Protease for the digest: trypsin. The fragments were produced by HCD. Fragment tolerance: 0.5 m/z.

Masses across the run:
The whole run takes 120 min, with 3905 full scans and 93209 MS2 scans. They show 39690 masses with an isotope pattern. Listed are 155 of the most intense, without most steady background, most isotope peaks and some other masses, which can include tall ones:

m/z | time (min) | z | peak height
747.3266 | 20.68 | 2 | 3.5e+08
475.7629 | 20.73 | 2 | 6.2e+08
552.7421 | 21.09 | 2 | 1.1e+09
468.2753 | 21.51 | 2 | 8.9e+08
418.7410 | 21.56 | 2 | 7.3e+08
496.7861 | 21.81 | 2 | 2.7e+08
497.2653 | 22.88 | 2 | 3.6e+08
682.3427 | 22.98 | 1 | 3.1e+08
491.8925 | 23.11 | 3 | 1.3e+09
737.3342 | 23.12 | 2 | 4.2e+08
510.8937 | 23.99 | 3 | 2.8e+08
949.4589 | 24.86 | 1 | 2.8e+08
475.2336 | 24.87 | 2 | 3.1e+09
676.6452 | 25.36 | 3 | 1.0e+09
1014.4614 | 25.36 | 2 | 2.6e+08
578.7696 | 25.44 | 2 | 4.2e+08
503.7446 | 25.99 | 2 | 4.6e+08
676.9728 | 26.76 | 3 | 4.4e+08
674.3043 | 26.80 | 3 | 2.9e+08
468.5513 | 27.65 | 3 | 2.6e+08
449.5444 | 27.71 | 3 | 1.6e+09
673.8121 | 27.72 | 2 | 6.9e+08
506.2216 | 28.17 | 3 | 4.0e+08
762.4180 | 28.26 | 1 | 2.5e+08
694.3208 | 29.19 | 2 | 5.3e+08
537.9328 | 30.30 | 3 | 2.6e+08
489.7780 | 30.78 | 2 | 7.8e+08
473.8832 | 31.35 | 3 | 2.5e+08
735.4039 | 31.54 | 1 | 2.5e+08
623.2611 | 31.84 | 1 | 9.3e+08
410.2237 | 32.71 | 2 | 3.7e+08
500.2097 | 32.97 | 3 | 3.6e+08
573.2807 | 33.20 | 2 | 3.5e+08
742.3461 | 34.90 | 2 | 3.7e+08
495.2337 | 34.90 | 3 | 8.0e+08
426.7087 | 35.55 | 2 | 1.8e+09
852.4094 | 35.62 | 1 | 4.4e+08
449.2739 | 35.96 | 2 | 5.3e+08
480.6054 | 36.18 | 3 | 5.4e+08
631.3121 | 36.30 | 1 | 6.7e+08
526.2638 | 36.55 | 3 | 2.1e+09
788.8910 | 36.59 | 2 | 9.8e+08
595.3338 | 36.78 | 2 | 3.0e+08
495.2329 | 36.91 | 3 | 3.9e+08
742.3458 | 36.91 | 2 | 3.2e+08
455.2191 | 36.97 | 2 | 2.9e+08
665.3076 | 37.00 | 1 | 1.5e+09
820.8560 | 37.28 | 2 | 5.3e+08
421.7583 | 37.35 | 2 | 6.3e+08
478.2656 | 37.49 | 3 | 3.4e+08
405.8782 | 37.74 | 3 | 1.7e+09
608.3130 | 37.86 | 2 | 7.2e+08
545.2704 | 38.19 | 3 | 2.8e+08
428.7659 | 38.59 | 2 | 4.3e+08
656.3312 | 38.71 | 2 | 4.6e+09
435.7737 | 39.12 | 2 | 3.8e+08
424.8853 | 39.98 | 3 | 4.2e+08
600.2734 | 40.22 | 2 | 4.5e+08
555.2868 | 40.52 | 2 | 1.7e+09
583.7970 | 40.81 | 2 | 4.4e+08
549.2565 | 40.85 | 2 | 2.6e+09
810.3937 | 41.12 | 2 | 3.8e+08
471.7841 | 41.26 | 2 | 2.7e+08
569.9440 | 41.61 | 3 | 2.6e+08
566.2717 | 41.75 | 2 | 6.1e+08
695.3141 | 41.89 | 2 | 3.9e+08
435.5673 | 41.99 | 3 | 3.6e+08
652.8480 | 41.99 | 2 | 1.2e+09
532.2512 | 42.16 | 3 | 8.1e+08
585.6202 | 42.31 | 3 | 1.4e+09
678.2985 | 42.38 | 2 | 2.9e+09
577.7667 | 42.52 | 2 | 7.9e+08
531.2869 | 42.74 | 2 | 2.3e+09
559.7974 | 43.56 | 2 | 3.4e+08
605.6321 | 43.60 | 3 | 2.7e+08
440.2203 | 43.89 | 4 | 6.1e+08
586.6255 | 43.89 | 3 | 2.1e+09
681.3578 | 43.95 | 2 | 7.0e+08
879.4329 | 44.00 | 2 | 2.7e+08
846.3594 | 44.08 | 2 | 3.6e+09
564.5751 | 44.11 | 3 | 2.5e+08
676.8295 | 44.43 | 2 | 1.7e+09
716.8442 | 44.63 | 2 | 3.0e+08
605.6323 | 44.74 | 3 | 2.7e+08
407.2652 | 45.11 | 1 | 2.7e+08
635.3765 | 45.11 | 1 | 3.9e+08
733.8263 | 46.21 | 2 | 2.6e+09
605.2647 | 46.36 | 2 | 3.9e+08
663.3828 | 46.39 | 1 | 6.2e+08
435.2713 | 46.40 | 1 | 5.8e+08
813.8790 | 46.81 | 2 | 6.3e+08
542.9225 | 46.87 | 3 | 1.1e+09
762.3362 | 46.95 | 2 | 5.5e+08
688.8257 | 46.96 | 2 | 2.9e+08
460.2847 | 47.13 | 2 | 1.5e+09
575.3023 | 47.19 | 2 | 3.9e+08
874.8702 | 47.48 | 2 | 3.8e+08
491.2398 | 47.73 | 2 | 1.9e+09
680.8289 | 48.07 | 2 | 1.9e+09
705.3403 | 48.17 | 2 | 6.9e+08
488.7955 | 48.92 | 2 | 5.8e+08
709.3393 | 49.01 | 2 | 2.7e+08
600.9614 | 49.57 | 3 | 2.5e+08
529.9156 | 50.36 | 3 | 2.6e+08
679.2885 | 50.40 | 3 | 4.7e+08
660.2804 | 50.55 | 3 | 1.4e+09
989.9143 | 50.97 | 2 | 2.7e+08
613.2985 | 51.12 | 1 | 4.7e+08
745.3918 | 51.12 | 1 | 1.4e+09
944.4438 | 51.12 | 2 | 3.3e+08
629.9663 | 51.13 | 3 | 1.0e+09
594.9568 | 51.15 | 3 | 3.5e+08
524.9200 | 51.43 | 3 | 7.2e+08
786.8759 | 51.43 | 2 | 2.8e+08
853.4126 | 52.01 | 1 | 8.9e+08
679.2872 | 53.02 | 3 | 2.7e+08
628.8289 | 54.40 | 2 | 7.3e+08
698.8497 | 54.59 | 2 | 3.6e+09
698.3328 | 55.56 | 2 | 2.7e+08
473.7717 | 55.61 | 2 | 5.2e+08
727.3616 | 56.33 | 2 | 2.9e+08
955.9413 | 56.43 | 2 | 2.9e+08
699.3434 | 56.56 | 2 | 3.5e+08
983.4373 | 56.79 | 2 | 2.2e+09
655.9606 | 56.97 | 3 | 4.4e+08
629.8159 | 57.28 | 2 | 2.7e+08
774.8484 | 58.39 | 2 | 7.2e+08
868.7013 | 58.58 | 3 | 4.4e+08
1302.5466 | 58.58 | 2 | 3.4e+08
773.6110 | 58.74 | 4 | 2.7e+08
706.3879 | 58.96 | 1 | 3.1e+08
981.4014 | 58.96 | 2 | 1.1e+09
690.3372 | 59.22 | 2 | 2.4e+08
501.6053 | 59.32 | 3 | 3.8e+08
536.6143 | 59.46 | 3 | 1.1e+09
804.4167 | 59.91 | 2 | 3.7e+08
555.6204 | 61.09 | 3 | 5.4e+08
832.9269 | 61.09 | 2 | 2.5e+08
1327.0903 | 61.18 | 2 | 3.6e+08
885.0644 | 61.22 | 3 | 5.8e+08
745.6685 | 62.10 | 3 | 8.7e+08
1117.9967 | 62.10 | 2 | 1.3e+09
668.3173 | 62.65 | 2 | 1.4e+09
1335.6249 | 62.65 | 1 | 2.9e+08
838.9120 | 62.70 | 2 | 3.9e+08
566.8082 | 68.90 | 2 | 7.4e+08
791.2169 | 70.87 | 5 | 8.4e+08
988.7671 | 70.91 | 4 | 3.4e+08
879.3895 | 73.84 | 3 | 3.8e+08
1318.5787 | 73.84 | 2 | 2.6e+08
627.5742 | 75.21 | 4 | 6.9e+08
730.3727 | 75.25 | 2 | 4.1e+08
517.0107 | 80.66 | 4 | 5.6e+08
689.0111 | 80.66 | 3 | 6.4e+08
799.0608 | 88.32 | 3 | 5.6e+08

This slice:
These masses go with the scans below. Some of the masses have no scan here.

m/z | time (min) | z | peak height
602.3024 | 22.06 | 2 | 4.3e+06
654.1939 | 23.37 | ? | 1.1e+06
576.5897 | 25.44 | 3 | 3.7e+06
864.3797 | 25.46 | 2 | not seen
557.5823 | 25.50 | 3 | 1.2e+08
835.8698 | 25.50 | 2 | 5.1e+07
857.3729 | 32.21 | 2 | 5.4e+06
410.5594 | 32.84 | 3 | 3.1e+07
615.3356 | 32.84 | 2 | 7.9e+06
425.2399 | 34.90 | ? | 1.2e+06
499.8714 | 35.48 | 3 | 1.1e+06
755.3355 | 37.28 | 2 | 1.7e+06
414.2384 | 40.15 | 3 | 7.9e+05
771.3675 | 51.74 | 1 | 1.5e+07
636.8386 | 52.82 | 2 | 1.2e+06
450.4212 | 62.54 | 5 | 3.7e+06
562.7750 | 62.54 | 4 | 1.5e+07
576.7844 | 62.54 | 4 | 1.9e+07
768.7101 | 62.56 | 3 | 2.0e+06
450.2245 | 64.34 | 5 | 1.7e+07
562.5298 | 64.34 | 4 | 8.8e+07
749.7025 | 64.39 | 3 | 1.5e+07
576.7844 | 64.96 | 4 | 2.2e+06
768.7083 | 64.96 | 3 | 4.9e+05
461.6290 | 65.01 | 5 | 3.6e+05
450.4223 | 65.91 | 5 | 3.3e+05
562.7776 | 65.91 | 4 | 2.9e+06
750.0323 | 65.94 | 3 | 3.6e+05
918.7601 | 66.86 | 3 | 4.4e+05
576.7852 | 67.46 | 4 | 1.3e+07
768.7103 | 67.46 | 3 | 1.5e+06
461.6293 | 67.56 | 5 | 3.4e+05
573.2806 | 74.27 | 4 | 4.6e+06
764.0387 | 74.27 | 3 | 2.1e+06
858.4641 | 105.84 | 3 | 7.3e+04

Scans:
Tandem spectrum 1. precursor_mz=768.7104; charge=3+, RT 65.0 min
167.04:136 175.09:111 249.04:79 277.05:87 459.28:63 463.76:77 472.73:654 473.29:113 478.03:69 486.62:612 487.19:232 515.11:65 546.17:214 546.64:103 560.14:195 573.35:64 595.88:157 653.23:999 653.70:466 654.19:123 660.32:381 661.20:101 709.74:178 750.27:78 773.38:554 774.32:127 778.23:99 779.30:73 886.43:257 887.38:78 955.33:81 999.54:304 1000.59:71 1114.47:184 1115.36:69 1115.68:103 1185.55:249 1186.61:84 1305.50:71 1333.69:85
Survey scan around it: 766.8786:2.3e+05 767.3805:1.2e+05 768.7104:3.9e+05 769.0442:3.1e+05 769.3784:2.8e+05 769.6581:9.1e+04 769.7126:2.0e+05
Suggested sequence: FETDREH[Carbamidomethyl]FADLLLSNHFR (medium, 65%) / FETD[Carbamidomethyl]REHFADLLLSNHFR (very low, 10%) / FETDRE[Carbamidomethyl]HFADLLLSNHFR (very low, 10%)
The peaks do not settle the modification site.
Fragment ions under the best match: 175.09 is y1 | 249.04 is a2 | 277.05 is b2 | 459.28 is y3 | 486.62 is b7^2+ | 560.14 is b8^2+ | 573.35 is y4 | 595.88 is b9^2+ | 653.23 is b10^2+ | 660.32 is y5 | 661.20 is y5 M+1 | 709.74 is b11^2+ | 750.27 is a6 | 773.38 is y6 | 774.32 is y6 M+1 | 778.23 is b6 | 886.43 is y7 | 887.38 is y7 M+1 | 955.33 is b7-NH3 | 999.54 is y8 | 1000.59 is y8 M+1 | 1114.47 is y9 | 1115.36 is y9 M+1 | 1185.55 is y10 | 1186.61 is y10 M+1 | 1305.50 is b10

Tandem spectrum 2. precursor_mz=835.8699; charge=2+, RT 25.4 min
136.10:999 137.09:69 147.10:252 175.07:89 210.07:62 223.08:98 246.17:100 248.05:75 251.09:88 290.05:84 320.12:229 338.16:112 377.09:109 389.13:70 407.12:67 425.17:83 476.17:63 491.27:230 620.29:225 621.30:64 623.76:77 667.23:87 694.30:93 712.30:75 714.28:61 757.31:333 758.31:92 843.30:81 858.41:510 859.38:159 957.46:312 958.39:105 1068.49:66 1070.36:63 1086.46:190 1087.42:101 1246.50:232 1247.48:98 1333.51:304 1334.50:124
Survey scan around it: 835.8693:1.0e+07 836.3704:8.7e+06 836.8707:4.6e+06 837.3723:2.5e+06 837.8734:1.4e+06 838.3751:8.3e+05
Suggested sequence: SSYSC[Carbamidomethyl]EVTHEGSTVK (high, 99%)
Fragment ions: 136.10 is Imm-Y | 147.10 is y1 | 175.07 is b2 | 246.17 is y2 | 320.12 is b3-H2O | 338.16 is b3 | 407.12 is b4-H2O | 425.17 is b4 | 491.27 is y5 | 620.29 is y6 | 621.30 is y6 M+1 | 623.76 is y11^2+ | 667.23 is y12^2+ | 714.28 is b6 | 757.31 is y7 | 758.31 is y7 M+1 | 858.41 is y8 | 859.38 is y8 M+1 | 957.46 is y9 | 958.39 is y9 M+1 | 1068.49 is y10-H2O | 1086.46 is y10 | 1087.42 is y10 M+1 | 1246.50 is y11 | 1247.48 is y11 M+1 | 1333.51 is y12 | 1334.50 is y12 M+1

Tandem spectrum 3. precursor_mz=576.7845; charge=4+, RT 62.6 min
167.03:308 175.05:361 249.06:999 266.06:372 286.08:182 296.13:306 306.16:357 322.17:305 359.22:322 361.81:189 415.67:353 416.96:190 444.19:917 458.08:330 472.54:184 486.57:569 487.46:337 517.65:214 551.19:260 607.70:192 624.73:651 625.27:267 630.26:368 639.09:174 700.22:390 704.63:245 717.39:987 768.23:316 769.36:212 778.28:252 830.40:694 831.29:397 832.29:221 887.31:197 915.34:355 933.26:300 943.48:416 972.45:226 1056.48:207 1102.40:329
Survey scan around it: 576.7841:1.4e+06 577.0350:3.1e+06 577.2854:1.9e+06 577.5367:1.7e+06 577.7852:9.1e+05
Suggested sequence: FETDREHFADLLLSNH[Carbamidomethyl]FR (medium, 70%)
Fragment ions: 175.05 is y1 | 249.06 is a2 | 322.17 is y2 | 359.22 is y5^2+ | 415.67 is y6^2+ | 416.96 is b10^3+ | 472.54 is y7^2+ | 624.73 is b10^2+ | 630.26 is y4 | 717.39 is y5 | 778.28 is b6 | 830.40 is y6 | 831.29 is y6 M+1 | 887.31 is a7 | 915.34 is b7 | 943.48 is y7 | 1056.48 is y8

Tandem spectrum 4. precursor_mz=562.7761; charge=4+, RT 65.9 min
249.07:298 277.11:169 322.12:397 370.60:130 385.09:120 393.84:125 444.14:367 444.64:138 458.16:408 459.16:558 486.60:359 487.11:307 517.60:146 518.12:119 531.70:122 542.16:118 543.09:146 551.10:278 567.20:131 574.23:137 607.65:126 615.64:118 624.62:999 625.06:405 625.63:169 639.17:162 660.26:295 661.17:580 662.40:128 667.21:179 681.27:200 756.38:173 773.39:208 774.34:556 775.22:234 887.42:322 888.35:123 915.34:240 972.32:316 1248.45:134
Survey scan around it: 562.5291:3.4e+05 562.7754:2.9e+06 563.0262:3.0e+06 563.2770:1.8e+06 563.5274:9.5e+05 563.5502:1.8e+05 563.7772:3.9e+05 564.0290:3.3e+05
Suggested sequence: FETDREHFADLLLSN[Deamidated]HFR (high, 98%)
Fragment ions: 249.07 is a2 | 277.11 is b2 | 322.12 is y2 | 444.14 is y7^2+ | 458.16 is b7^2+ | 459.16 is y3 | 531.70 is b8^2+ | 567.20 is b9^2+ | 574.23 is y4 | 615.64 is b10-H2O^2+ | 625.06 is b10^2+ | 661.17 is y5 | 667.21 is y11^2+ | 681.27 is b11^2+ | 756.38 is y6-H2O | 774.34 is y6 | 775.22 is y6 M+1 | 887.42 is y7 | 888.35 is y7 M+1 | 915.34 is b7 | 1248.45 is b10

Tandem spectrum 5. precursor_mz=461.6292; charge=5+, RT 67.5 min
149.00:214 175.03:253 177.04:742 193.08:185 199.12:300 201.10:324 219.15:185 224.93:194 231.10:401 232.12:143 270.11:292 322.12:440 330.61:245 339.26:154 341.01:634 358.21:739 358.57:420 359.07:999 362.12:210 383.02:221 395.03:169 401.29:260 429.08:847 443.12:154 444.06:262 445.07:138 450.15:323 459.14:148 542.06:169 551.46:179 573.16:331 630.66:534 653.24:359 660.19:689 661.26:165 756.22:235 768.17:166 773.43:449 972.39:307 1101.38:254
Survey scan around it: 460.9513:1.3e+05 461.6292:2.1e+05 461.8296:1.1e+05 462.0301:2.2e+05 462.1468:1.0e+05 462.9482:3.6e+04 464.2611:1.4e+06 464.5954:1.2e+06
Suggested sequence: [Carbamidomethyl]-FETDREHFADLLLSNHFR (very low, 30%) / FETDREH[Carbamidomethyl]FADLLLSNHFR (very low, 20%) / FETD[Carbamidomethyl]REHFADLLLSNHFR (very low, 5%) / FETDRE[Carbamidomethyl]HFADLLLSNHFR (very low, 5%)
The peaks do not settle the modification site.
Fragment ions under the best match: 175.03 is y1 | 177.04 is a1 | 322.12 is y2 | 330.61 is y5^2+ | 444.06 is y7^2+ | 459.14 is y3 | 573.16 is y4 | 653.24 is b10^2+ | 660.19 is y5 | 661.26 is y5 M+1 | 756.22 is y6-NH3 | 773.43 is y6 | 972.39 is b7 | 1101.38 is b8-H2O

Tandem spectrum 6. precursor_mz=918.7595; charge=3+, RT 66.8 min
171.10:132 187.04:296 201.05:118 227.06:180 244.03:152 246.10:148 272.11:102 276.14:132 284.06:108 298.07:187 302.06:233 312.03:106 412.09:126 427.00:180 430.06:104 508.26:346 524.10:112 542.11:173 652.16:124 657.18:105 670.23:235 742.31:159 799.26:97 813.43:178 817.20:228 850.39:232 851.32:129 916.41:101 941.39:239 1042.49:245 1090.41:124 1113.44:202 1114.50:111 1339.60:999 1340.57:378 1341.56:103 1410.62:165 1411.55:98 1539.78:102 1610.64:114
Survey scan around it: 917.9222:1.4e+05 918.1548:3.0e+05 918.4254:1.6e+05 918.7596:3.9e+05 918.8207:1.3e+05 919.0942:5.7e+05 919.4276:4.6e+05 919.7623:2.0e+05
Suggested sequence: [Gln->pyro-Glu]-QEGEDQFVEVAEAPEATQASFPVHR (high, 99%)
Fragment ions: 298.07 is b3 | 312.03 is y2 | 427.00 is b4 | 508.26 is y4 | 524.10 is b5-H2O | 542.11 is b5 | 652.16 is b6-H2O | 670.23 is b6 or y12^2+ | 742.31 is y6 | 799.26 is b7-H2O | 813.43 is y7 | 817.20 is b7 | 916.41 is b8 | 941.39 is y8 | 1042.49 is y9 | 1113.44 is y10 | 1114.50 is y10 M+1 | 1339.60 is y12 | 1340.57 is y12 M+1 | 1410.62 is y13 | 1411.55 is y13 M+1 | 1539.78 is y14 | 1610.64 is y15

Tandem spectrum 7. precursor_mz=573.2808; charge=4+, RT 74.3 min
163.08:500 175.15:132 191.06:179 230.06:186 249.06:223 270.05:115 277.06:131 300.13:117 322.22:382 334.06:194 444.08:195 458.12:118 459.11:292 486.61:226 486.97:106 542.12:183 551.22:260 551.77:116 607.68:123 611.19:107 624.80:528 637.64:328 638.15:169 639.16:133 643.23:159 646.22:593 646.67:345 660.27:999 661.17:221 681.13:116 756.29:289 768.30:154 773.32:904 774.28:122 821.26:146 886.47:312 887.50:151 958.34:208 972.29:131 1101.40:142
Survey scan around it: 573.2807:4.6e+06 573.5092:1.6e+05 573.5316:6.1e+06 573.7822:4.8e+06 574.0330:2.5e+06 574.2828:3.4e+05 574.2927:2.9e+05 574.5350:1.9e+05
Relative to scan 4, the neutral mass is about 42.02 Da heavier. The peaks in common include that scan's y2 and y3. Shifted by that mass, divided by the ion's charge: scan 4's b10^2+ to 646.22.
Suggested sequence: [Carbamyl]-FETDREHFADLLLSNHFR (low, 55%)
Fragment ions: 163.08 is a1 | 175.15 is y1 | 191.06 is b1 | 230.06 is y3^2+ | 322.22 is y2 | 459.11 is y3 | 643.23 is y5-NH3 | 646.22 is b10^2+ | 660.27 is y5 | 661.17 is y5 M+1 | 756.29 is y6-NH3 | 773.32 is y6 | 774.28 is y6 M+1 | 821.26 is b6 | 886.47 is y7 | 887.50 is y7 M+1 | 958.34 is b7

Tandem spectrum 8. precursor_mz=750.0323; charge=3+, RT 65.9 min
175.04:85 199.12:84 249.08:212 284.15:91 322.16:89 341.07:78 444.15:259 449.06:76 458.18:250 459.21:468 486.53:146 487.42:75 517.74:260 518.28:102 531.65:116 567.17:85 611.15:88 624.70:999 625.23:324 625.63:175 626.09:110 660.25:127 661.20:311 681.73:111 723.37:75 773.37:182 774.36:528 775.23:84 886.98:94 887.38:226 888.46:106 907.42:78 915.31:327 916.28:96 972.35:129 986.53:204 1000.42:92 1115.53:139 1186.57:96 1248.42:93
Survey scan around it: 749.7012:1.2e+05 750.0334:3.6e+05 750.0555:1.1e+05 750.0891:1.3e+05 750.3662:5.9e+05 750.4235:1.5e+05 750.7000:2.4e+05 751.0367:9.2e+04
Same neutral mass as scan 4, at another charge and at about the same time. Shared peaks include scan 4's b10^2+, b11^2+, y2, y3, y5, y6, y7 and y7^2+.
Suggested sequence: FETDREHFADLLLSN[Deamidated]HFR (fairly high, 95%)
Fragment ions: 175.04 is y1 | 249.08 is a2 | 322.16 is y2 | 444.15 is y7^2+ | 458.18 is b7^2+ | 459.21 is y3 | 531.65 is b8^2+ | 567.17 is b9^2+ | 624.70 is b10^2+ | 661.20 is y5 | 681.73 is b11^2+ | 774.36 is y6 | 775.23 is y6 M+1 | 887.38 is y7 | 888.46 is y7 M+1 | 915.31 is b7 | 916.28 is b7 M+1 | 986.53 is y16^2+ | 1000.42 is y8 | 1115.53 is y9 | 1186.57 is y10 | 1248.42 is b10

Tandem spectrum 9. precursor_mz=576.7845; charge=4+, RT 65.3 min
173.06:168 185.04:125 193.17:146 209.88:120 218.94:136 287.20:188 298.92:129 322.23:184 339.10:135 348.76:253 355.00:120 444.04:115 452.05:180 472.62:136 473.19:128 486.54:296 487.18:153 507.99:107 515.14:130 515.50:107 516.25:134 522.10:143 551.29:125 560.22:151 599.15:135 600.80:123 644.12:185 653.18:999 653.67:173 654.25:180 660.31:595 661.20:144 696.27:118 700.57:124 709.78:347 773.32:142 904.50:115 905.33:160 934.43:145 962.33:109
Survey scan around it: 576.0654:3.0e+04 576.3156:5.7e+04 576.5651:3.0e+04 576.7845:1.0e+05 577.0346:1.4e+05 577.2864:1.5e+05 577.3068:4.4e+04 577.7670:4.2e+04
Suggested sequence: [Carbamidomethyl]-FETDREHFADLLLSNHFR (very low, 20%) / FETDREH[Carbamidomethyl]FADLLLSNHFR (very low, 10%)
The peaks do not settle the modification site.
Fragment ions under the best match: 287.20 is y4^2+ | 322.23 is y2 | 560.22 is b8^2+ | 653.18 is b10^2+ | 660.31 is y5 | 661.20 is y5 M+1 | 709.78 is b11^2+ | 773.32 is y6

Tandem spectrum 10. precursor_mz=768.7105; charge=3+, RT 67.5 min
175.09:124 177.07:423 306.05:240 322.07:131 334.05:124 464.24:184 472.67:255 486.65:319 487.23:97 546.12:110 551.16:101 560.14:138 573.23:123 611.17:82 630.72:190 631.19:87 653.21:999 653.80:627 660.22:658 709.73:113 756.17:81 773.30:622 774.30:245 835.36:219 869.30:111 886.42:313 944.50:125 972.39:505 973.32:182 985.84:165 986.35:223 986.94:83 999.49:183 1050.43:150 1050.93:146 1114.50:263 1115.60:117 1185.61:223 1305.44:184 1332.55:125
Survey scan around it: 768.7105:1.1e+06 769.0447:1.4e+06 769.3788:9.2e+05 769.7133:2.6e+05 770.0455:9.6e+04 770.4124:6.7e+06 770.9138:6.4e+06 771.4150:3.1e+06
Compared with scan 4, the neutral mass is about 56.03 Da heavier. Recurring here: that scan's y2. Shifted by that mass, divided by the ion's charge: that scan's b7^2+ to 486.65, b8^2+ to 560.14, b10^2+ to 653.21, b11^2+ to 709.73.
Suggested sequence: [Carbamidomethyl]-FETDREHFADLLLSNHFR (medium, 80%) / FE[Carbamidomethyl]TDREHFADLLLSNHFR (very low, 5%)
The peaks do not settle the modification site.
Fragment ions under the best match: 175.09 is y1 | 177.07 is a1 | 306.05 is a2 | 322.07 is y2 | 334.05 is b2 | 486.65 is b7^2+ | 560.14 is b8^2+ | 573.23 is y4 | 653.21 is b10^2+ | 660.22 is y5 | 709.73 is b11^2+ | 773.30 is y6 | 774.30 is y6 M+1 | 835.36 is b6 | 886.42 is y7 | 972.39 is b7 | 973.32 is b7 M+1 | 986.35 is y16^2+ | 999.49 is y8 | 1050.43 is y17^2+ | 1114.50 is y9 | 1115.60 is y9 M+1 | 1185.61 is y10 | 1305.44 is b10 | 1332.55 is y11

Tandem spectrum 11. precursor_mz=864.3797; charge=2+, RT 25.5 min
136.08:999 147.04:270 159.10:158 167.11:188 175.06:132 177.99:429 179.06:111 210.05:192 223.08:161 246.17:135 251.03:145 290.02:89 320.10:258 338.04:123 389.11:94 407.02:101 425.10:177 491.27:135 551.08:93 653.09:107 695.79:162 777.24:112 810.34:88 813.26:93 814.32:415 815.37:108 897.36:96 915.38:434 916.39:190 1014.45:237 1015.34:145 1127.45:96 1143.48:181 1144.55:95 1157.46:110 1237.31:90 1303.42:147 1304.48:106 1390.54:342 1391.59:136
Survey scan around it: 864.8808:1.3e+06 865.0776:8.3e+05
Compared with scan 2, this peptide measures about 57.02 Da heavier. Shared peaks include that scan's b2, b3, b4, y2 and y5. Shifted by that mass: that scan's y7 to 814.32, y8 to 915.38, y9 to 1014.45, y10 to 1143.48, y11 to 1303.42.
Suggested sequence: SSYSC[Carbamidomethyl]EVTH[Carbamidomethyl]EGSTVK (low, 55%) / SSYSC[Carbamidomethyl]EVTHE[Carbamidomethyl]GSTVK (very low, 20%)
The peaks do not settle the modification site.
Fragment ions under the best match: 136.08 is Imm-Y | 147.04 is y1 or a2 | 175.06 is b2 | 246.17 is y2 | 320.10 is b3-H2O | 338.04 is b3 | 407.02 is b4-H2O | 425.10 is b4 | 491.27 is y5 | 695.79 is y12^2+ | 777.24 is y13^2+ | 813.26 is b7 | 814.32 is y7 | 815.37 is y7 M+1 | 897.36 is y8-H2O | 915.38 is y8 | 916.39 is y8 M+1 | 1014.45 is y9 | 1015.34 is y9 M+1 | 1143.48 is y10 | 1144.55 is y10 M+1 | 1237.31 is b10 | 1303.42 is y11 | 1304.48 is y11 M+1 | 1390.54 is y12 | 1391.59 is y12 M+1

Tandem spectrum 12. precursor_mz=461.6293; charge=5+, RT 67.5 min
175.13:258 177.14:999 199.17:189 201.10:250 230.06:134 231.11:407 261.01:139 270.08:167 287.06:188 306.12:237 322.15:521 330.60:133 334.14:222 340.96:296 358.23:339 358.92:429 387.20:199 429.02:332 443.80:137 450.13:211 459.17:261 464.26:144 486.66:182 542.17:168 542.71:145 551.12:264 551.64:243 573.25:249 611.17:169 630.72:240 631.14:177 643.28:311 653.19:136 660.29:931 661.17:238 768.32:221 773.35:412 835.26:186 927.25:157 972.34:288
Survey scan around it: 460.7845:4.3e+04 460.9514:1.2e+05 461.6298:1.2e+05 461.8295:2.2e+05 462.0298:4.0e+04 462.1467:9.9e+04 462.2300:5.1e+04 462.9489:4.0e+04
Relative to scan 4, the neutral mass is about 56.03 Da heavier. The peaks in common include scan 4's y2, y3 and y7^2+. Shifted by that mass, divided by the ion's charge: that scan's b7^2+ to 486.66, b10^2+ to 653.19.
Suggested sequence: [Carbamidomethyl]-FETDREHFADLLLSNHFR (medium, 65%)
Fragment ions: 175.13 is y1 | 177.14 is a1 | 230.06 is y3^2+ | 287.06 is y4^2+ | 306.12 is a2 | 322.15 is y2 | 330.60 is y5^2+ | 334.14 is b2 | 387.20 is y6^2+ | 443.80 is y7^2+ | 459.17 is y3 | 486.66 is b7^2+ | 573.25 is y4 | 643.28 is y5-NH3 | 653.19 is b10^2+ | 660.29 is y5 | 661.17 is y5 M+1 | 773.35 is y6 | 835.26 is b6 | 972.34 is b7

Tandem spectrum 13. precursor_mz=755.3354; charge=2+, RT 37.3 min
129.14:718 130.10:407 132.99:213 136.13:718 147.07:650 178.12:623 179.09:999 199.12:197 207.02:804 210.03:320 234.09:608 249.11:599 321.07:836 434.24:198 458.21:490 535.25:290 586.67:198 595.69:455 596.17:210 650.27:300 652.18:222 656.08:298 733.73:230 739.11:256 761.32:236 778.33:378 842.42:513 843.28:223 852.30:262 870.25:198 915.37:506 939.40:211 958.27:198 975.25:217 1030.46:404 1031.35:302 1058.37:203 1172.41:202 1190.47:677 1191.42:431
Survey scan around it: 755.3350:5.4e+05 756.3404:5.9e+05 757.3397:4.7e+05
Suggested sequence: [Carbamyl]-YIC[Carbamidomethyl]DHQDTLSSK (fairly high, 90%)
Fragment ions: 129.14 is y1-H2O | 136.13 is Imm-Y | 147.07 is y1 | 179.09 is a1 | 207.02 is b1 | 234.09 is y2 | 321.07 is y3 | 434.24 is y4 | 458.21 is y8^2+ | 535.25 is y5 | 595.69 is y10^2+ | 650.27 is y6 | 652.18 is y11^2+ | 761.32 is y7-NH3 | 778.33 is y7 | 915.37 is y8 | 958.27 is b7-NH3 | 975.25 is b7 | 1030.46 is y9 | 1031.35 is y9 M+1 | 1058.37 is b8-H2O | 1172.41 is b9-NH3 or y10-H2O | 1190.47 is y10 | 1191.42 is y10 M+1

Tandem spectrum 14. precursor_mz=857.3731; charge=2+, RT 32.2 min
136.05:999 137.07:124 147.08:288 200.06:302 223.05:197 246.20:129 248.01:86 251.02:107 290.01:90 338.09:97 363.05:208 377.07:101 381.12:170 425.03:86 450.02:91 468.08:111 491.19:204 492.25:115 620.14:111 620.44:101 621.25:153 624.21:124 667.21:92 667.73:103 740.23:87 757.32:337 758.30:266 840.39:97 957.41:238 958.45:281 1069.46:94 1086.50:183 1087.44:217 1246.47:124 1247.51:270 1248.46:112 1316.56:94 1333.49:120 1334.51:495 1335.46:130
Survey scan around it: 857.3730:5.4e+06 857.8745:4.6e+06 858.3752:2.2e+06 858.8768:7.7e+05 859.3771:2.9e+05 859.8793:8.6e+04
Compared with scan 2, this peptide measures about 43.01 Da heavier. Recurring here: scan 2's y6, y7, y9, y10, y11, y11^2+, y12 and y12^2+. Shifted by that mass: scan 2's b3 to 381.12, b4 to 468.08.
Suggested sequence: [Carbamyl]-SSYSC[Carbamidomethyl]EVTHEGSTVK (fairly high, 90%)
Fragment ions: 136.05 is Imm-Y | 147.08 is y1 | 200.06 is b2-H2O | 246.20 is y2 | 363.05 is b3-H2O | 381.12 is b3 | 450.02 is b4-H2O | 468.08 is b4 | 491.19 is y5 | 620.14 is y6 | 624.21 is y11^2+ | 667.73 is y12^2+ | 757.32 is y7 | 840.39 is y8-H2O | 957.41 is y9 | 1069.46 is y10-NH3 | 1086.50 is y10 | 1246.47 is y11 | 1316.56 is y12-NH3 | 1333.49 is y12

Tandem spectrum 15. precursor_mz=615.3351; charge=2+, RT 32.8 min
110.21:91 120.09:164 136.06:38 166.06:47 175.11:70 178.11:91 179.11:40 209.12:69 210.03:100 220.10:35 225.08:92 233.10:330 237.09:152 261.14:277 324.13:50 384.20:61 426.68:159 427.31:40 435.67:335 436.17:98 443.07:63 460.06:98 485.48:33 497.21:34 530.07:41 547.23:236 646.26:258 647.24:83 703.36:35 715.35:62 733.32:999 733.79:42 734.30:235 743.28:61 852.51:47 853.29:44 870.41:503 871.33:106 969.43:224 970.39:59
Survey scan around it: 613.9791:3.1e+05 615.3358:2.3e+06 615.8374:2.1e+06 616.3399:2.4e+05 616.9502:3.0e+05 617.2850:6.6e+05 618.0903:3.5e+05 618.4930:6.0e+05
Suggested sequence: IFVHSVSPSTR (high, 99%)
Fragment ions: 110.21 is Imm-H | 120.09 is Imm-F | 175.11 is y1 | 233.10 is a2 | 261.14 is b2 | 324.13 is y6^2+ | 426.68 is y8-H2O^2+ | 435.67 is y8^2+ | 443.07 is y4-NH3 | 460.06 is y4 | 485.48 is y9^2+ | 497.21 is b4 | 547.23 is y5 | 646.26 is y6 | 647.24 is y6 M+1 | 715.35 is y7-H2O | 733.32 is y7 | 852.51 is y8-H2O | 870.41 is y8 | 871.33 is y8 M+1 | 969.43 is y9 | 970.39 is y9 M+1

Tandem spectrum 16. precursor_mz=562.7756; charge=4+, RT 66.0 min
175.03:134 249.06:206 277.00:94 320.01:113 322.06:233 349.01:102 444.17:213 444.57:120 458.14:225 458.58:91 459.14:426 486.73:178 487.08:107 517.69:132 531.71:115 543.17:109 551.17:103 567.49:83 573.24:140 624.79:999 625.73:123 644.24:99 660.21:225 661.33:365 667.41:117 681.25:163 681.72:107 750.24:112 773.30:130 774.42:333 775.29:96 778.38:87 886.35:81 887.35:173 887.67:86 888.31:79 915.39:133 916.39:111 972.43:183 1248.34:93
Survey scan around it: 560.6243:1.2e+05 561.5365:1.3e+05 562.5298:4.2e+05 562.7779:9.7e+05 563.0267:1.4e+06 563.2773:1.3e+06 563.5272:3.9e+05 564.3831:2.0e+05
The same neutral mass as scan 8, at another charge and at about the same time. Shared peaks include that scan's b11^2+, y1, y2, y3, y5, y6, y7 and y7^2+.
Suggested sequence: FETDREHFADLLLSN[Deamidated]HFR (fairly high, 90%)
Fragment ions: 175.03 is y1 | 249.06 is a2 | 277.00 is b2 | 322.06 is y2 | 444.17 is y7^2+ | 458.14 is b7^2+ | 459.14 is y3 | 531.71 is b8^2+ | 567.49 is b9^2+ | 624.79 is b10^2+ | 644.24 is y5-NH3 | 661.33 is y5 | 667.41 is y11^2+ | 681.25 is b11^2+ | 750.24 is a6 | 774.42 is y6 | 775.29 is y6 M+1 | 778.38 is b6 | 886.35 is b15-H2O^2+ | 887.35 is y7 | 915.39 is b7 | 1248.34 is b10

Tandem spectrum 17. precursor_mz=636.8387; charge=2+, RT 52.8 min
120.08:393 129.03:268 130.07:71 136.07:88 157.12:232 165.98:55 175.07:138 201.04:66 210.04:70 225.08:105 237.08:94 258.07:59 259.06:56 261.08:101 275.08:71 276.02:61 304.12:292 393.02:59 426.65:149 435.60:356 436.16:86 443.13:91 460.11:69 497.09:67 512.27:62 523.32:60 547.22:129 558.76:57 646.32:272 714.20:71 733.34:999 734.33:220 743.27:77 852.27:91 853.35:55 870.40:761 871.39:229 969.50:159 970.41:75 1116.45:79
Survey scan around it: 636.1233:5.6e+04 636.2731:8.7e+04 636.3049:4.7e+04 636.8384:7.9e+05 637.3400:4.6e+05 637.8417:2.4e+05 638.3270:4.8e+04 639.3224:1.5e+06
Against scan 15, the neutral mass is about 43.01 Da heavier. The peaks in common include scan 15's y1, y4, y5, y6, y7, y8, y8^2+ and y9. Moved by the same mass: that scan's b2 to 304.12.
Suggested sequence: [Carbamyl]-IFVHSVSPSTR (fairly high, 85%)
Fragment ions: 120.08 is Imm-F | 129.03 is a1 | 157.12 is b1 or y1-H2O | 175.07 is y1 | 258.07 is y2-H2O | 304.12 is b2 | 426.65 is y8-H2O^2+ | 435.60 is y8^2+ | 443.13 is y4-NH3 | 460.11 is y4 | 512.27 is a4 | 523.32 is b4-NH3 | 547.22 is y5 | 558.76 is y10^2+ | 646.32 is y6 | 733.34 is y7 | 734.33 is y7 M+1 | 870.40 is y8 | 871.39 is y8 M+1 | 969.50 is y9 | 970.41 is y9 M+1 | 1116.45 is y10

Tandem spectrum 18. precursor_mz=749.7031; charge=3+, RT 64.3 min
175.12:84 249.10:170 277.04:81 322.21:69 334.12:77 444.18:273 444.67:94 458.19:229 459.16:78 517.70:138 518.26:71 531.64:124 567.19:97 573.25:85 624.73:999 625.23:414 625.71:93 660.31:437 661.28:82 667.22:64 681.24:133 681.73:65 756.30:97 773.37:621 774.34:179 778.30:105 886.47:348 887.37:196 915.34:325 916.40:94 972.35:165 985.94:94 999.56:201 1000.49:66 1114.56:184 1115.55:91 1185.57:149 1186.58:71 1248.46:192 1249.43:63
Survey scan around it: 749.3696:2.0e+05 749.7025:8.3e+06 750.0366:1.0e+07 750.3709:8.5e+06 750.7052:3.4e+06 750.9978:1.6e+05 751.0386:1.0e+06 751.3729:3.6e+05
Against scan 16, this peptide measures about 0.99 Da lighter. Recurring here: scan 16's b8^2+, b9^2+, b10, b10^2+, b11^2+, y1, y2 and y11^2+.
Suggested sequence: FETDREHFADLLLSNHFR (high, 99%)
Fragment ions: 175.12 is y1 | 249.10 is a2 | 277.04 is b2 | 322.21 is y2 | 458.19 is b7^2+ | 531.64 is b8^2+ | 567.19 is b9^2+ | 573.25 is y4 | 624.73 is b10^2+ | 660.31 is y5 | 661.28 is y5 M+1 | 667.22 is y11^2+ | 681.24 is b11^2+ | 756.30 is y6-NH3 | 773.37 is y6 | 774.34 is y6 M+1 | 778.30 is b6 | 886.47 is y7 | 915.34 is b7 | 916.40 is b7 M+1 | 985.94 is y16^2+ | 999.56 is y8 | 1000.49 is y8 M+1 | 1114.56 is y9 | 1115.55 is y9 M+1 | 1185.57 is y10 | 1186.58 is y10 M+1 | 1248.46 is b10 | 1249.43 is b10 M+1

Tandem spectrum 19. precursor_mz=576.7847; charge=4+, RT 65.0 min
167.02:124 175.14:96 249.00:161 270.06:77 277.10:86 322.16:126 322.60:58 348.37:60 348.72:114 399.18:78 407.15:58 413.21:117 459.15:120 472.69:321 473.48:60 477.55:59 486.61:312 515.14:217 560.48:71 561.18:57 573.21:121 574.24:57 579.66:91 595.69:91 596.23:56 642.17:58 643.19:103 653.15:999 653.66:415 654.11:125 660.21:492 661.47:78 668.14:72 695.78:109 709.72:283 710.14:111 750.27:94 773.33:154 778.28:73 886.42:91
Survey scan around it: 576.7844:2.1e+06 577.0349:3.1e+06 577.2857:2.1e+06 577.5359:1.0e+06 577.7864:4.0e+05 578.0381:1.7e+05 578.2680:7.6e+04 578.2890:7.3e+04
Suggested sequence: FETDREH[Carbamidomethyl]FADLLLSNHFR (low, 45%) / FETD[Carbamidomethyl]REHFADLLLSNHFR (very low, 10%) / FETDRE[Carbamidomethyl]HFADLLLSNHFR (very low, 10%) / [Carbamidomethyl]-FETDREHFADLLLSNHFR (very low, 5%)
The peaks do not settle the modification site.
Fragment ions under the best match: 175.14 is y1 | 249.00 is a2 | 277.10 is b2 | 322.16 is y2 | 459.15 is y3 | 486.61 is b7^2+ | 560.48 is b8^2+ | 573.21 is y4 | 574.24 is y4 M+1 | 595.69 is b9^2+ | 642.17 is y5-H2O | 643.19 is y5-NH3 or y15^3+ | 653.15 is b10^2+ | 660.21 is y5 | 709.72 is b11^2+ | 750.27 is a6 | 773.33 is y6 | 778.28 is b6 | 886.42 is y7

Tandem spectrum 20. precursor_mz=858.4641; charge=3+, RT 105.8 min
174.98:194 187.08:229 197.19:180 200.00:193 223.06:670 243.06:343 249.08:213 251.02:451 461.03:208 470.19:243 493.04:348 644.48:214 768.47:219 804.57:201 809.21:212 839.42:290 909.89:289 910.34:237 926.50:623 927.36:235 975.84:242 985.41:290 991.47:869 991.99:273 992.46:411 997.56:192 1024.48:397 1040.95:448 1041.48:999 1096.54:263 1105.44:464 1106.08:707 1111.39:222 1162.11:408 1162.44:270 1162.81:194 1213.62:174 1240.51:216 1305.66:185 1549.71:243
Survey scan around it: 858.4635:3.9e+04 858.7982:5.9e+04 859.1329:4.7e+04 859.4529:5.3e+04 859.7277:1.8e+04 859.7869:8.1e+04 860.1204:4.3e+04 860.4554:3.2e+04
Suggested sequence: SYIEVYLRPLVNEASAIVFFSR (high, 99%)
Fragment ions: 174.98 is y1 | 223.06 is a2 | 251.02 is b2 | 493.04 is b4 | 768.47 is y6 | 839.42 is y7 | 909.89 is y16^2+ | 926.50 is y8 | 927.36 is y8 M+1 | 991.47 is y17^2+ | 997.56 is y9 | 1024.48 is b8 | 1041.48 is y18^2+ | 1096.54 is y19-H2O^2+ | 1106.08 is y19^2+ | 1162.11 is y20^2+ | 1240.51 is y11 | 1305.66 is a11 | 1549.71 is y14

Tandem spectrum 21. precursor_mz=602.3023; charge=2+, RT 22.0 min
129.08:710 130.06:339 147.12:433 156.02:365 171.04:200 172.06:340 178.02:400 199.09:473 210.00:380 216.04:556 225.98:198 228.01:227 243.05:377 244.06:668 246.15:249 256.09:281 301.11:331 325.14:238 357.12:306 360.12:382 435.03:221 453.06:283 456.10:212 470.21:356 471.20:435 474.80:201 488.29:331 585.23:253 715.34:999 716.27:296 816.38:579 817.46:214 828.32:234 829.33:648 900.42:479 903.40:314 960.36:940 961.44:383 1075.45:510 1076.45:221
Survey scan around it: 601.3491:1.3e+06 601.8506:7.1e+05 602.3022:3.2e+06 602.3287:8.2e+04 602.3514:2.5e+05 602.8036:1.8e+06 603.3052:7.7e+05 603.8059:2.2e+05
Suggested sequence: AD[Carbamidomethyl]GSTINQNVK (low, 50%) / [Carbamidomethyl]-ADGSTINQNVK (very low, 35%)
The peaks do not settle the modification site.
Fragment ions under the best match: 129.08 is y1-H2O | 147.12 is y1 | 216.04 is a2 | 225.98 is b2-H2O | 228.01 is y2-H2O | 244.06 is b2 | 246.15 is y2 | 301.11 is b3 | 360.12 is y3 | 470.21 is y4-H2O | 471.20 is y4-NH3 or b5-H2O | 488.29 is y4 | 585.23 is y5-NH3 | 715.34 is y6 | 716.27 is b7 | 816.38 is y7 | 817.46 is y7 M+1 | 903.40 is y8 | 960.36 is y9 | 961.44 is y9 M+1

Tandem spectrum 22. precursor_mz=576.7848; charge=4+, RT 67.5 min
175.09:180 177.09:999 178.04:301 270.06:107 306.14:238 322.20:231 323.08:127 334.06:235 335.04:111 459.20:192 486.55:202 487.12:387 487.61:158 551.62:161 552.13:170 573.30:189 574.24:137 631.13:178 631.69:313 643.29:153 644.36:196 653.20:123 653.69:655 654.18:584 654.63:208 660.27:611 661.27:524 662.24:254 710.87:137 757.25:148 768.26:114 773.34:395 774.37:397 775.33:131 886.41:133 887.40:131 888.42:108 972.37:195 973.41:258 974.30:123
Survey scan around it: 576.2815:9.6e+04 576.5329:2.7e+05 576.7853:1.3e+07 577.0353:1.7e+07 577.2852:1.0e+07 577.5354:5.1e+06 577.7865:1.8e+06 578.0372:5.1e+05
Suggested sequence: [Carbamidomethyl]-FETDREHFADLLLSNHFR (low, 45%) / FE[Carbamidomethyl]TDREHFADLLLSNHFR (very low, 15%) / FETDREH[Carbamidomethyl]FADLLLSNHFR (very low, 5%)
The peaks do not settle the modification site.
Fragment ions under the best match: 175.09 is y1 | 177.09 is a1 | 306.14 is a2 | 322.20 is y2 | 334.06 is b2 | 459.20 is y3 | 487.12 is b7^2+ | 573.30 is y4 | 643.29 is y5-NH3 | 644.36 is b10-H2O^2+ | 653.69 is b10^2+ | 660.27 is y5 | 710.87 is b17^3+ | 773.34 is y6 | 886.41 is y7 | 972.37 is b7

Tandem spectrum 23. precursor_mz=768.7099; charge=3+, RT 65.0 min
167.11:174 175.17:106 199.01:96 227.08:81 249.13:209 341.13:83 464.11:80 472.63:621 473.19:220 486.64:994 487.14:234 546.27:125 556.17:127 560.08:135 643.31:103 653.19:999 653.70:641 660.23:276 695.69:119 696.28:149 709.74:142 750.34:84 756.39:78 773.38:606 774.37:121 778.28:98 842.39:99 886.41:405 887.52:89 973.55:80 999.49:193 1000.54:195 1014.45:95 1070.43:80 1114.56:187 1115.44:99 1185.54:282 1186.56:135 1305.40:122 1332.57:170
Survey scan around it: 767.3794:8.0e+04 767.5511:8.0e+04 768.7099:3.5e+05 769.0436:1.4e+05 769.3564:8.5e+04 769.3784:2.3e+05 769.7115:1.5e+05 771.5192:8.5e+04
Suggested sequence: no confident match

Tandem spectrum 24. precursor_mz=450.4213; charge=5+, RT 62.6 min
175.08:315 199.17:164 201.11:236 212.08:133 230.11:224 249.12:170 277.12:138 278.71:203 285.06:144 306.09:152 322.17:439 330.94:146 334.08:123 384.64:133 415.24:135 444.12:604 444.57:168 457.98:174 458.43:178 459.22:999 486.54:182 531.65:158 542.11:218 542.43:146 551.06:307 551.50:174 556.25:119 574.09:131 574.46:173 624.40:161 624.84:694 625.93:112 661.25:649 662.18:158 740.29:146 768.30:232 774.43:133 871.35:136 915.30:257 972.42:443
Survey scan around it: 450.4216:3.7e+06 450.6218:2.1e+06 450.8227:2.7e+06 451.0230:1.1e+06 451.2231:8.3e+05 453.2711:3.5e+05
Same neutral mass as scan 16, at another charge, but 3 min earlier. Shared peaks include that scan's b8^2+, b10^2+, y1, y2, y3, y5, y6 and y7^2+.
Suggested sequence: FETDREHFADLLLSN[Deamidated]HFR (high, 99%)
Fragment ions: 175.08 is y1 | 230.11 is y3^2+ | 249.12 is a2 | 277.12 is b2 | 322.17 is y2 | 444.12 is y7^2+ | 458.43 is b7^2+ | 459.22 is y3 | 531.65 is b8^2+ | 556.25 is y4-H2O | 624.84 is b10^2+ | 661.25 is y5 | 662.18 is y5 M+1 | 774.43 is y6 | 915.30 is b7

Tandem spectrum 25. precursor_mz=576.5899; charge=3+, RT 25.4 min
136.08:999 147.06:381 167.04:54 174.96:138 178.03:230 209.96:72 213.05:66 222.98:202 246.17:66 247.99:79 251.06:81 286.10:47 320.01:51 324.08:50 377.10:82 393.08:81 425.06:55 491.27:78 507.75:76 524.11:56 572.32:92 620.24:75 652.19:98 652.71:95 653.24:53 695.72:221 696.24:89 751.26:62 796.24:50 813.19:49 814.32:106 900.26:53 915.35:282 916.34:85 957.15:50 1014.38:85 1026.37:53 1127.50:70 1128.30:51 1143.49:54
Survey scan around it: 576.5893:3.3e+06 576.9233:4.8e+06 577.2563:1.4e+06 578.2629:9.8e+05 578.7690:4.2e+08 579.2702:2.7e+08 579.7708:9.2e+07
Against scan 2, the neutral mass is about 57.02 Da heavier. Recurring here: scan 2's b2, b4, y1, y5 and y6. Shifted by that mass, divided by the ion's charge: scan 2's y7 to 814.32, y8 to 915.35, y9 to 1014.38, y10 to 1143.49, y11^2+ to 652.19.
Suggested sequence: SSYSC[Carbamidomethyl]EVTH[Carbamidomethyl]EGSTVK (fairly high, 85%)
Fragment ions: 136.08 is Imm-Y | 147.06 is y1 | 174.96 is b2 | 213.05 is b4^2+ | 320.01 is b3-H2O | 425.06 is b4 | 491.27 is y5 | 507.75 is y9^2+ | 572.32 is y10^2+ | 620.24 is y6 | 652.19 is y11^2+ | 695.72 is y12^2+ | 813.19 is b7 | 814.32 is y7 | 915.35 is y8 | 916.34 is y8 M+1 | 1014.38 is y9 | 1143.49 is y10

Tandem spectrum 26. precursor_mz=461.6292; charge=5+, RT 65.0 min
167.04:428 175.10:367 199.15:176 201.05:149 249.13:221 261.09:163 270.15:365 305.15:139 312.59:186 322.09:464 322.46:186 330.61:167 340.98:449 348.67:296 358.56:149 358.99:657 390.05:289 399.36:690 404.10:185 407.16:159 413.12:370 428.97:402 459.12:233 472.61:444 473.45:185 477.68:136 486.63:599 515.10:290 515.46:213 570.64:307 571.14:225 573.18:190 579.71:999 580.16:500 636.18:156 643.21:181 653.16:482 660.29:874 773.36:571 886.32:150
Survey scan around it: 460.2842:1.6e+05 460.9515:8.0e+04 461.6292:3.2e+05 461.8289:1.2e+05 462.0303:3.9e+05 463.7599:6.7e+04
Suggested sequence: [Carbamidomethyl]-FETDREHFADLLLSNHFR (very low, 30%) / FETDREH[Carbamidomethyl]FADLLLSNHFR (very low, 25%) / FETD[Carbamidomethyl]REHFADLLLSNHFR (very low, 10%) / FETDRE[Carbamidomethyl]HFADLLLSNHFR (very low, 10%)
The peaks do not settle the modification site.
Fragment ions under the best match: 175.10 is y1 | 305.15 is y2-NH3 | 322.09 is y2 | 330.61 is y5^2+ | 407.16 is a3 | 459.12 is y3 | 486.63 is b7^2+ | 573.18 is y4 | 643.21 is y5-NH3 | 653.16 is b10^2+ | 660.29 is y5 | 773.36 is y6 | 886.32 is y7

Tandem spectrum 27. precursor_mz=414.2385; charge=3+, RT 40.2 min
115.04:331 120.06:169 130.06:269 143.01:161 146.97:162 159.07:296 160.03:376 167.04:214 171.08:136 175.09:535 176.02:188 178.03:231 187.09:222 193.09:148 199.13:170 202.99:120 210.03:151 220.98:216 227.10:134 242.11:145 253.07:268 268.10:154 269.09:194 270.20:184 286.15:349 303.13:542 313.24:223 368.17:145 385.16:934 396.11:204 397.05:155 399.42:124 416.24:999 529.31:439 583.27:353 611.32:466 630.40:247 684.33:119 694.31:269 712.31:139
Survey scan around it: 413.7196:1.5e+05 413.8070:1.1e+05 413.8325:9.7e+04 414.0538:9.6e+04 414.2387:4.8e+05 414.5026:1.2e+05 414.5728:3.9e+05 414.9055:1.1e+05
Suggested sequence: LRDPETLIQR (high, 99%)
Fragment ions: 175.09 is y1 | 193.09 is b3^2+ | 242.11 is a2 or b4^2+ | 286.15 is y2-NH3 | 303.13 is y2 | 368.17 is b3-NH3 | 385.16 is b3 | 416.24 is y3 | 529.31 is y4 | 611.32 is b5 | 630.40 is y5 | 694.31 is b6-H2O | 712.31 is b6

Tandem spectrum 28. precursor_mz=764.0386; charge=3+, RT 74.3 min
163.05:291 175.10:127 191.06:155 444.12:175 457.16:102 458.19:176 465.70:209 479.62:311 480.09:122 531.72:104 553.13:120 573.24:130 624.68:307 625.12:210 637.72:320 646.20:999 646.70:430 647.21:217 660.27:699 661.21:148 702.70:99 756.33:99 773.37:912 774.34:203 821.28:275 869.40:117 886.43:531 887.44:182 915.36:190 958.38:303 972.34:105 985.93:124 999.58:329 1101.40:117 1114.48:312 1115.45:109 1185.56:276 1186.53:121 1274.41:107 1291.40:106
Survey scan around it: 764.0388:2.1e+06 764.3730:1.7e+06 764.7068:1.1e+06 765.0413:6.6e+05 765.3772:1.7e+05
Relative to scan 18, the neutral mass is about 43.01 Da heavier. The peaks in common include that scan's y4, y5, y6, y7, y8, y9, y10 and y16^2+. Shifted by that mass, divided by the ion's charge: scan 18's b6 to 821.28, b7 to 958.38, b7^2+ to 479.62, b8^2+ to 553.13, b10 to 1291.40.
Suggested sequence: [Carbamyl]-FETDREHFADLLLSNHFR (fairly high, 85%)
Fragment ions: 163.05 is a1 | 175.10 is y1 | 191.06 is b1 | 479.62 is b7^2+ | 553.13 is b8^2+ | 573.24 is y4 | 637.72 is b10-H2O^2+ or b10-NH3^2+ | 646.20 is b10^2+ | 660.27 is y5 | 661.21 is y5 M+1 | 702.70 is b11^2+ | 756.33 is y6-NH3 | 773.37 is y6 | 774.34 is y6 M+1 | 821.28 is b6 | 869.40 is y7-NH3 or y14-NH3^2+ | 886.43 is y7 | 887.44 is y7 M+1 | 958.38 is b7 | 985.93 is y16^2+ | 999.58 is y8 | 1114.48 is y9 | 1115.45 is y9 M+1 | 1185.56 is y10 | 1186.53 is y10 M+1 | 1291.40 is b10

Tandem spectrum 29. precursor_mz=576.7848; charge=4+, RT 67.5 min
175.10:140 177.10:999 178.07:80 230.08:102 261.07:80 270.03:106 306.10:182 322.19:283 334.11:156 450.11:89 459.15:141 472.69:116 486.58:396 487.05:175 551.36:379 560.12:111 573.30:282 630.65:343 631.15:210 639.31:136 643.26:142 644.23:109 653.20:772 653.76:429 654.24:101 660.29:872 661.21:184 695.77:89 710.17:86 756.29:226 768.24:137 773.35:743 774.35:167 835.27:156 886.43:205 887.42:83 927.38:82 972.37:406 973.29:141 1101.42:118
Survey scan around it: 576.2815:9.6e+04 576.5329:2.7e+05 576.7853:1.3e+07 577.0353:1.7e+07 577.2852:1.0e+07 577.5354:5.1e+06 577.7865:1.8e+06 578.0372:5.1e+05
Against scan 18, the neutral mass is about 57.02 Da heavier. Shared peaks include that scan's y1, y2, y4, y5, y6 and y7. Shifted by that mass, divided by the ion's charge: scan 18's b2 to 334.11, b6 to 835.27, b7 to 972.37, b7^2+ to 486.58, b8^2+ to 560.12.
Suggested sequence: [Carbamidomethyl]-FETDREHFADLLLSNHFR (medium, 70%)
Fragment ions: 175.10 is y1 | 177.10 is a1 | 230.08 is y3^2+ | 306.10 is a2 | 322.19 is y2 | 334.11 is b2 | 459.15 is y3 | 486.58 is b7^2+ | 560.12 is b8^2+ | 573.30 is y4 | 643.26 is y5-NH3 | 653.20 is b10^2+ | 660.29 is y5 | 661.21 is y5 M+1 | 710.17 is b11^2+ | 756.29 is y6-NH3 | 773.35 is y6 | 774.35 is y6 M+1 | 835.27 is b6 | 886.43 is y7 | 887.42 is y7 M+1 | 972.37 is b7 | 973.29 is b7 M+1 | 1101.42 is b8-H2O

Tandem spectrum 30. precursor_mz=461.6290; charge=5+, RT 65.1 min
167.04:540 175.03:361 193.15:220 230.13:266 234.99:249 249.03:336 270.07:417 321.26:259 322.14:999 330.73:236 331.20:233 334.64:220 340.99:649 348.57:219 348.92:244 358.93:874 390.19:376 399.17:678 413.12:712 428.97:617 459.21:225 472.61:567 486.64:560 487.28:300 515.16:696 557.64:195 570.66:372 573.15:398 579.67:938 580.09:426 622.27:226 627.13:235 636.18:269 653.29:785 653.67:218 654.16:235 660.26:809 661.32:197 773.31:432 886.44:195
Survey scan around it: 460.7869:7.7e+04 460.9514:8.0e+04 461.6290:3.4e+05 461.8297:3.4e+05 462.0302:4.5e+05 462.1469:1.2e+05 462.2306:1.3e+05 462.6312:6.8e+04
Suggested sequence: [Carbamidomethyl]-FETDREHFADLLLSNHFR (very low, 30%) / FETDREH[Carbamidomethyl]FADLLLSNHFR (very low, 20%) / FETD[Carbamidomethyl]REHFADLLLSNHFR (very low, 10%) / FETDRE[Carbamidomethyl]HFADLLLSNHFR (very low, 10%)
The peaks do not settle the modification site.
Fragment ions under the best match: 175.03 is y1 | 230.13 is y3^2+ | 322.14 is y2 | 330.73 is y5^2+ | 459.21 is y3 | 486.64 is b7^2+ | 557.64 is y9^2+ | 573.15 is y4 | 653.29 is b10^2+ | 660.26 is y5 | 661.32 is y5 M+1 | 773.31 is y6 | 886.44 is y7

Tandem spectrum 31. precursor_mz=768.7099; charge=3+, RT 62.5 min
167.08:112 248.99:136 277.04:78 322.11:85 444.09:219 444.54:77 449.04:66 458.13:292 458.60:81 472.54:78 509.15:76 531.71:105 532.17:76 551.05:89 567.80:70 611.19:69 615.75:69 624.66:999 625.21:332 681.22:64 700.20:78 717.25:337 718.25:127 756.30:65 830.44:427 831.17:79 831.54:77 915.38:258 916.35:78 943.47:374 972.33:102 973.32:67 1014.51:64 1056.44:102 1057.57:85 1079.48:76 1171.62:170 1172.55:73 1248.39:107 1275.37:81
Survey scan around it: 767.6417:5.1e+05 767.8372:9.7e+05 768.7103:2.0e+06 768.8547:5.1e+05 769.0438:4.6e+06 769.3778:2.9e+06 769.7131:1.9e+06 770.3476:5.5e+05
Compared with scan 18, this peptide measures about 57.02 Da heavier. Shared peaks include that scan's b2, b7, b8^2+, b10, b10^2+, b11^2+ and y2. Moved by the same mass: that scan's y5 to 717.25, y6 to 830.44, y7 to 943.47, y8 to 1056.44, y9 to 1171.62.
Suggested sequence: FETDREHFADLLLSNH[Carbamidomethyl]FR (medium, 70%)
Fragment ions: 248.99 is a2 | 277.04 is b2 | 322.11 is y2 | 458.13 is b7^2+ or y11-H2O^3+ | 531.71 is b8^2+ | 615.75 is b10-H2O^2+ | 624.66 is b10^2+ | 681.22 is b11^2+ | 700.20 is y5-NH3 | 717.25 is y5 | 718.25 is y5 M+1 | 830.44 is y6 | 915.38 is b7 | 916.35 is b7 M+1 | 943.47 is y7 | 1014.51 is y16^2+ | 1056.44 is y8 | 1057.57 is y8 M+1 | 1079.48 is y17^2+ | 1171.62 is y9 | 1172.55 is y9 M+1 | 1248.39 is b10

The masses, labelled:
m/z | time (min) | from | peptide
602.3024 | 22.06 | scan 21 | AD[Carbamidomethyl]GSTINQNVK (site uncertain)
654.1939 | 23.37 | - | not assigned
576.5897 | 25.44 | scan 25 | SSYSC[Carbamidomethyl]EVTH[Carbamidomethyl]EGSTVK
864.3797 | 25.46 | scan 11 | SSYSC[Carbamidomethyl]EVTH[Carbamidomethyl]EGSTVK (uncertain)
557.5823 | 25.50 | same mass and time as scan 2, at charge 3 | SSYSC[Carbamidomethyl]EVTHEGSTVK
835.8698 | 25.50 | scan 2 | SSYSC[Carbamidomethyl]EVTHEGSTVK
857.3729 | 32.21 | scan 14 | [Carbamyl]-SSYSC[Carbamidomethyl]EVTHEGSTVK
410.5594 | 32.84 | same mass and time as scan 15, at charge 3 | IFVHSVSPSTR
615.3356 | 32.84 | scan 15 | IFVHSVSPSTR
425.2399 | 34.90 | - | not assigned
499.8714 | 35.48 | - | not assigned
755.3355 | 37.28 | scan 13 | [Carbamyl]-YIC[Carbamidomethyl]DHQDTLSSK
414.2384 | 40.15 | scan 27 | LRDPETLIQR
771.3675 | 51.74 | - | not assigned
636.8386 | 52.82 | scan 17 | [Carbamyl]-IFVHSVSPSTR
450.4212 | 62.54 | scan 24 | FETDREHFADLLLSN[Deamidated]HFR
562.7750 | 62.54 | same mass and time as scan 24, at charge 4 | FETDREHFADLLLSN[Deamidated]HFR
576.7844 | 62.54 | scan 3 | FETDREHFADLLLSNH[Carbamidomethyl]FR (uncertain)
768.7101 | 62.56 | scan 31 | FETDREHFADLLLSNH[Carbamidomethyl]FR (uncertain)
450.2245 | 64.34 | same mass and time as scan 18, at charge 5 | FETDREHFADLLLSNHFR
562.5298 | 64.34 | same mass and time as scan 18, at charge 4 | FETDREHFADLLLSNHFR
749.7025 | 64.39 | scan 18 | FETDREHFADLLLSNHFR
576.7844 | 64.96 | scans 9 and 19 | FETDREH[Carbamidomethyl]FADLLLSNHFR (only a guess)
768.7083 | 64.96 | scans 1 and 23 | FETDREH[Carbamidomethyl]FADLLLSNHFR (site uncertain)
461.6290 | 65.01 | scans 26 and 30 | [Carbamidomethyl]-FETDREHFADLLLSNHFR (only a guess)
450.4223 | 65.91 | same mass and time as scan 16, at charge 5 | FETDREHFADLLLSN[Deamidated]HFR
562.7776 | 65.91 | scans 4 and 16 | FETDREHFADLLLSN[Deamidated]HFR
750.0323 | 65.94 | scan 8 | FETDREHFADLLLSN[Deamidated]HFR
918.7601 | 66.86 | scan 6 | [Gln->pyro-Glu]-QEGEDQFVEVAEAPEATQASFPVHR
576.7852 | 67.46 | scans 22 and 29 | [Carbamidomethyl]-FETDREHFADLLLSNHFR (uncertain)
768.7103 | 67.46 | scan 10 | [Carbamidomethyl]-FETDREHFADLLLSNHFR (site uncertain)
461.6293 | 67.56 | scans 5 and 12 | [Carbamidomethyl]-FETDREHFADLLLSNHFR (uncertain)
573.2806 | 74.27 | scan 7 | [Carbamyl]-FETDREHFADLLLSNHFR (uncertain)
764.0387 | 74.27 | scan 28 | [Carbamyl]-FETDREHFADLLLSNHFR
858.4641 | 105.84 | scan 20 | SYIEVYLRPLVNEASAIVFFSR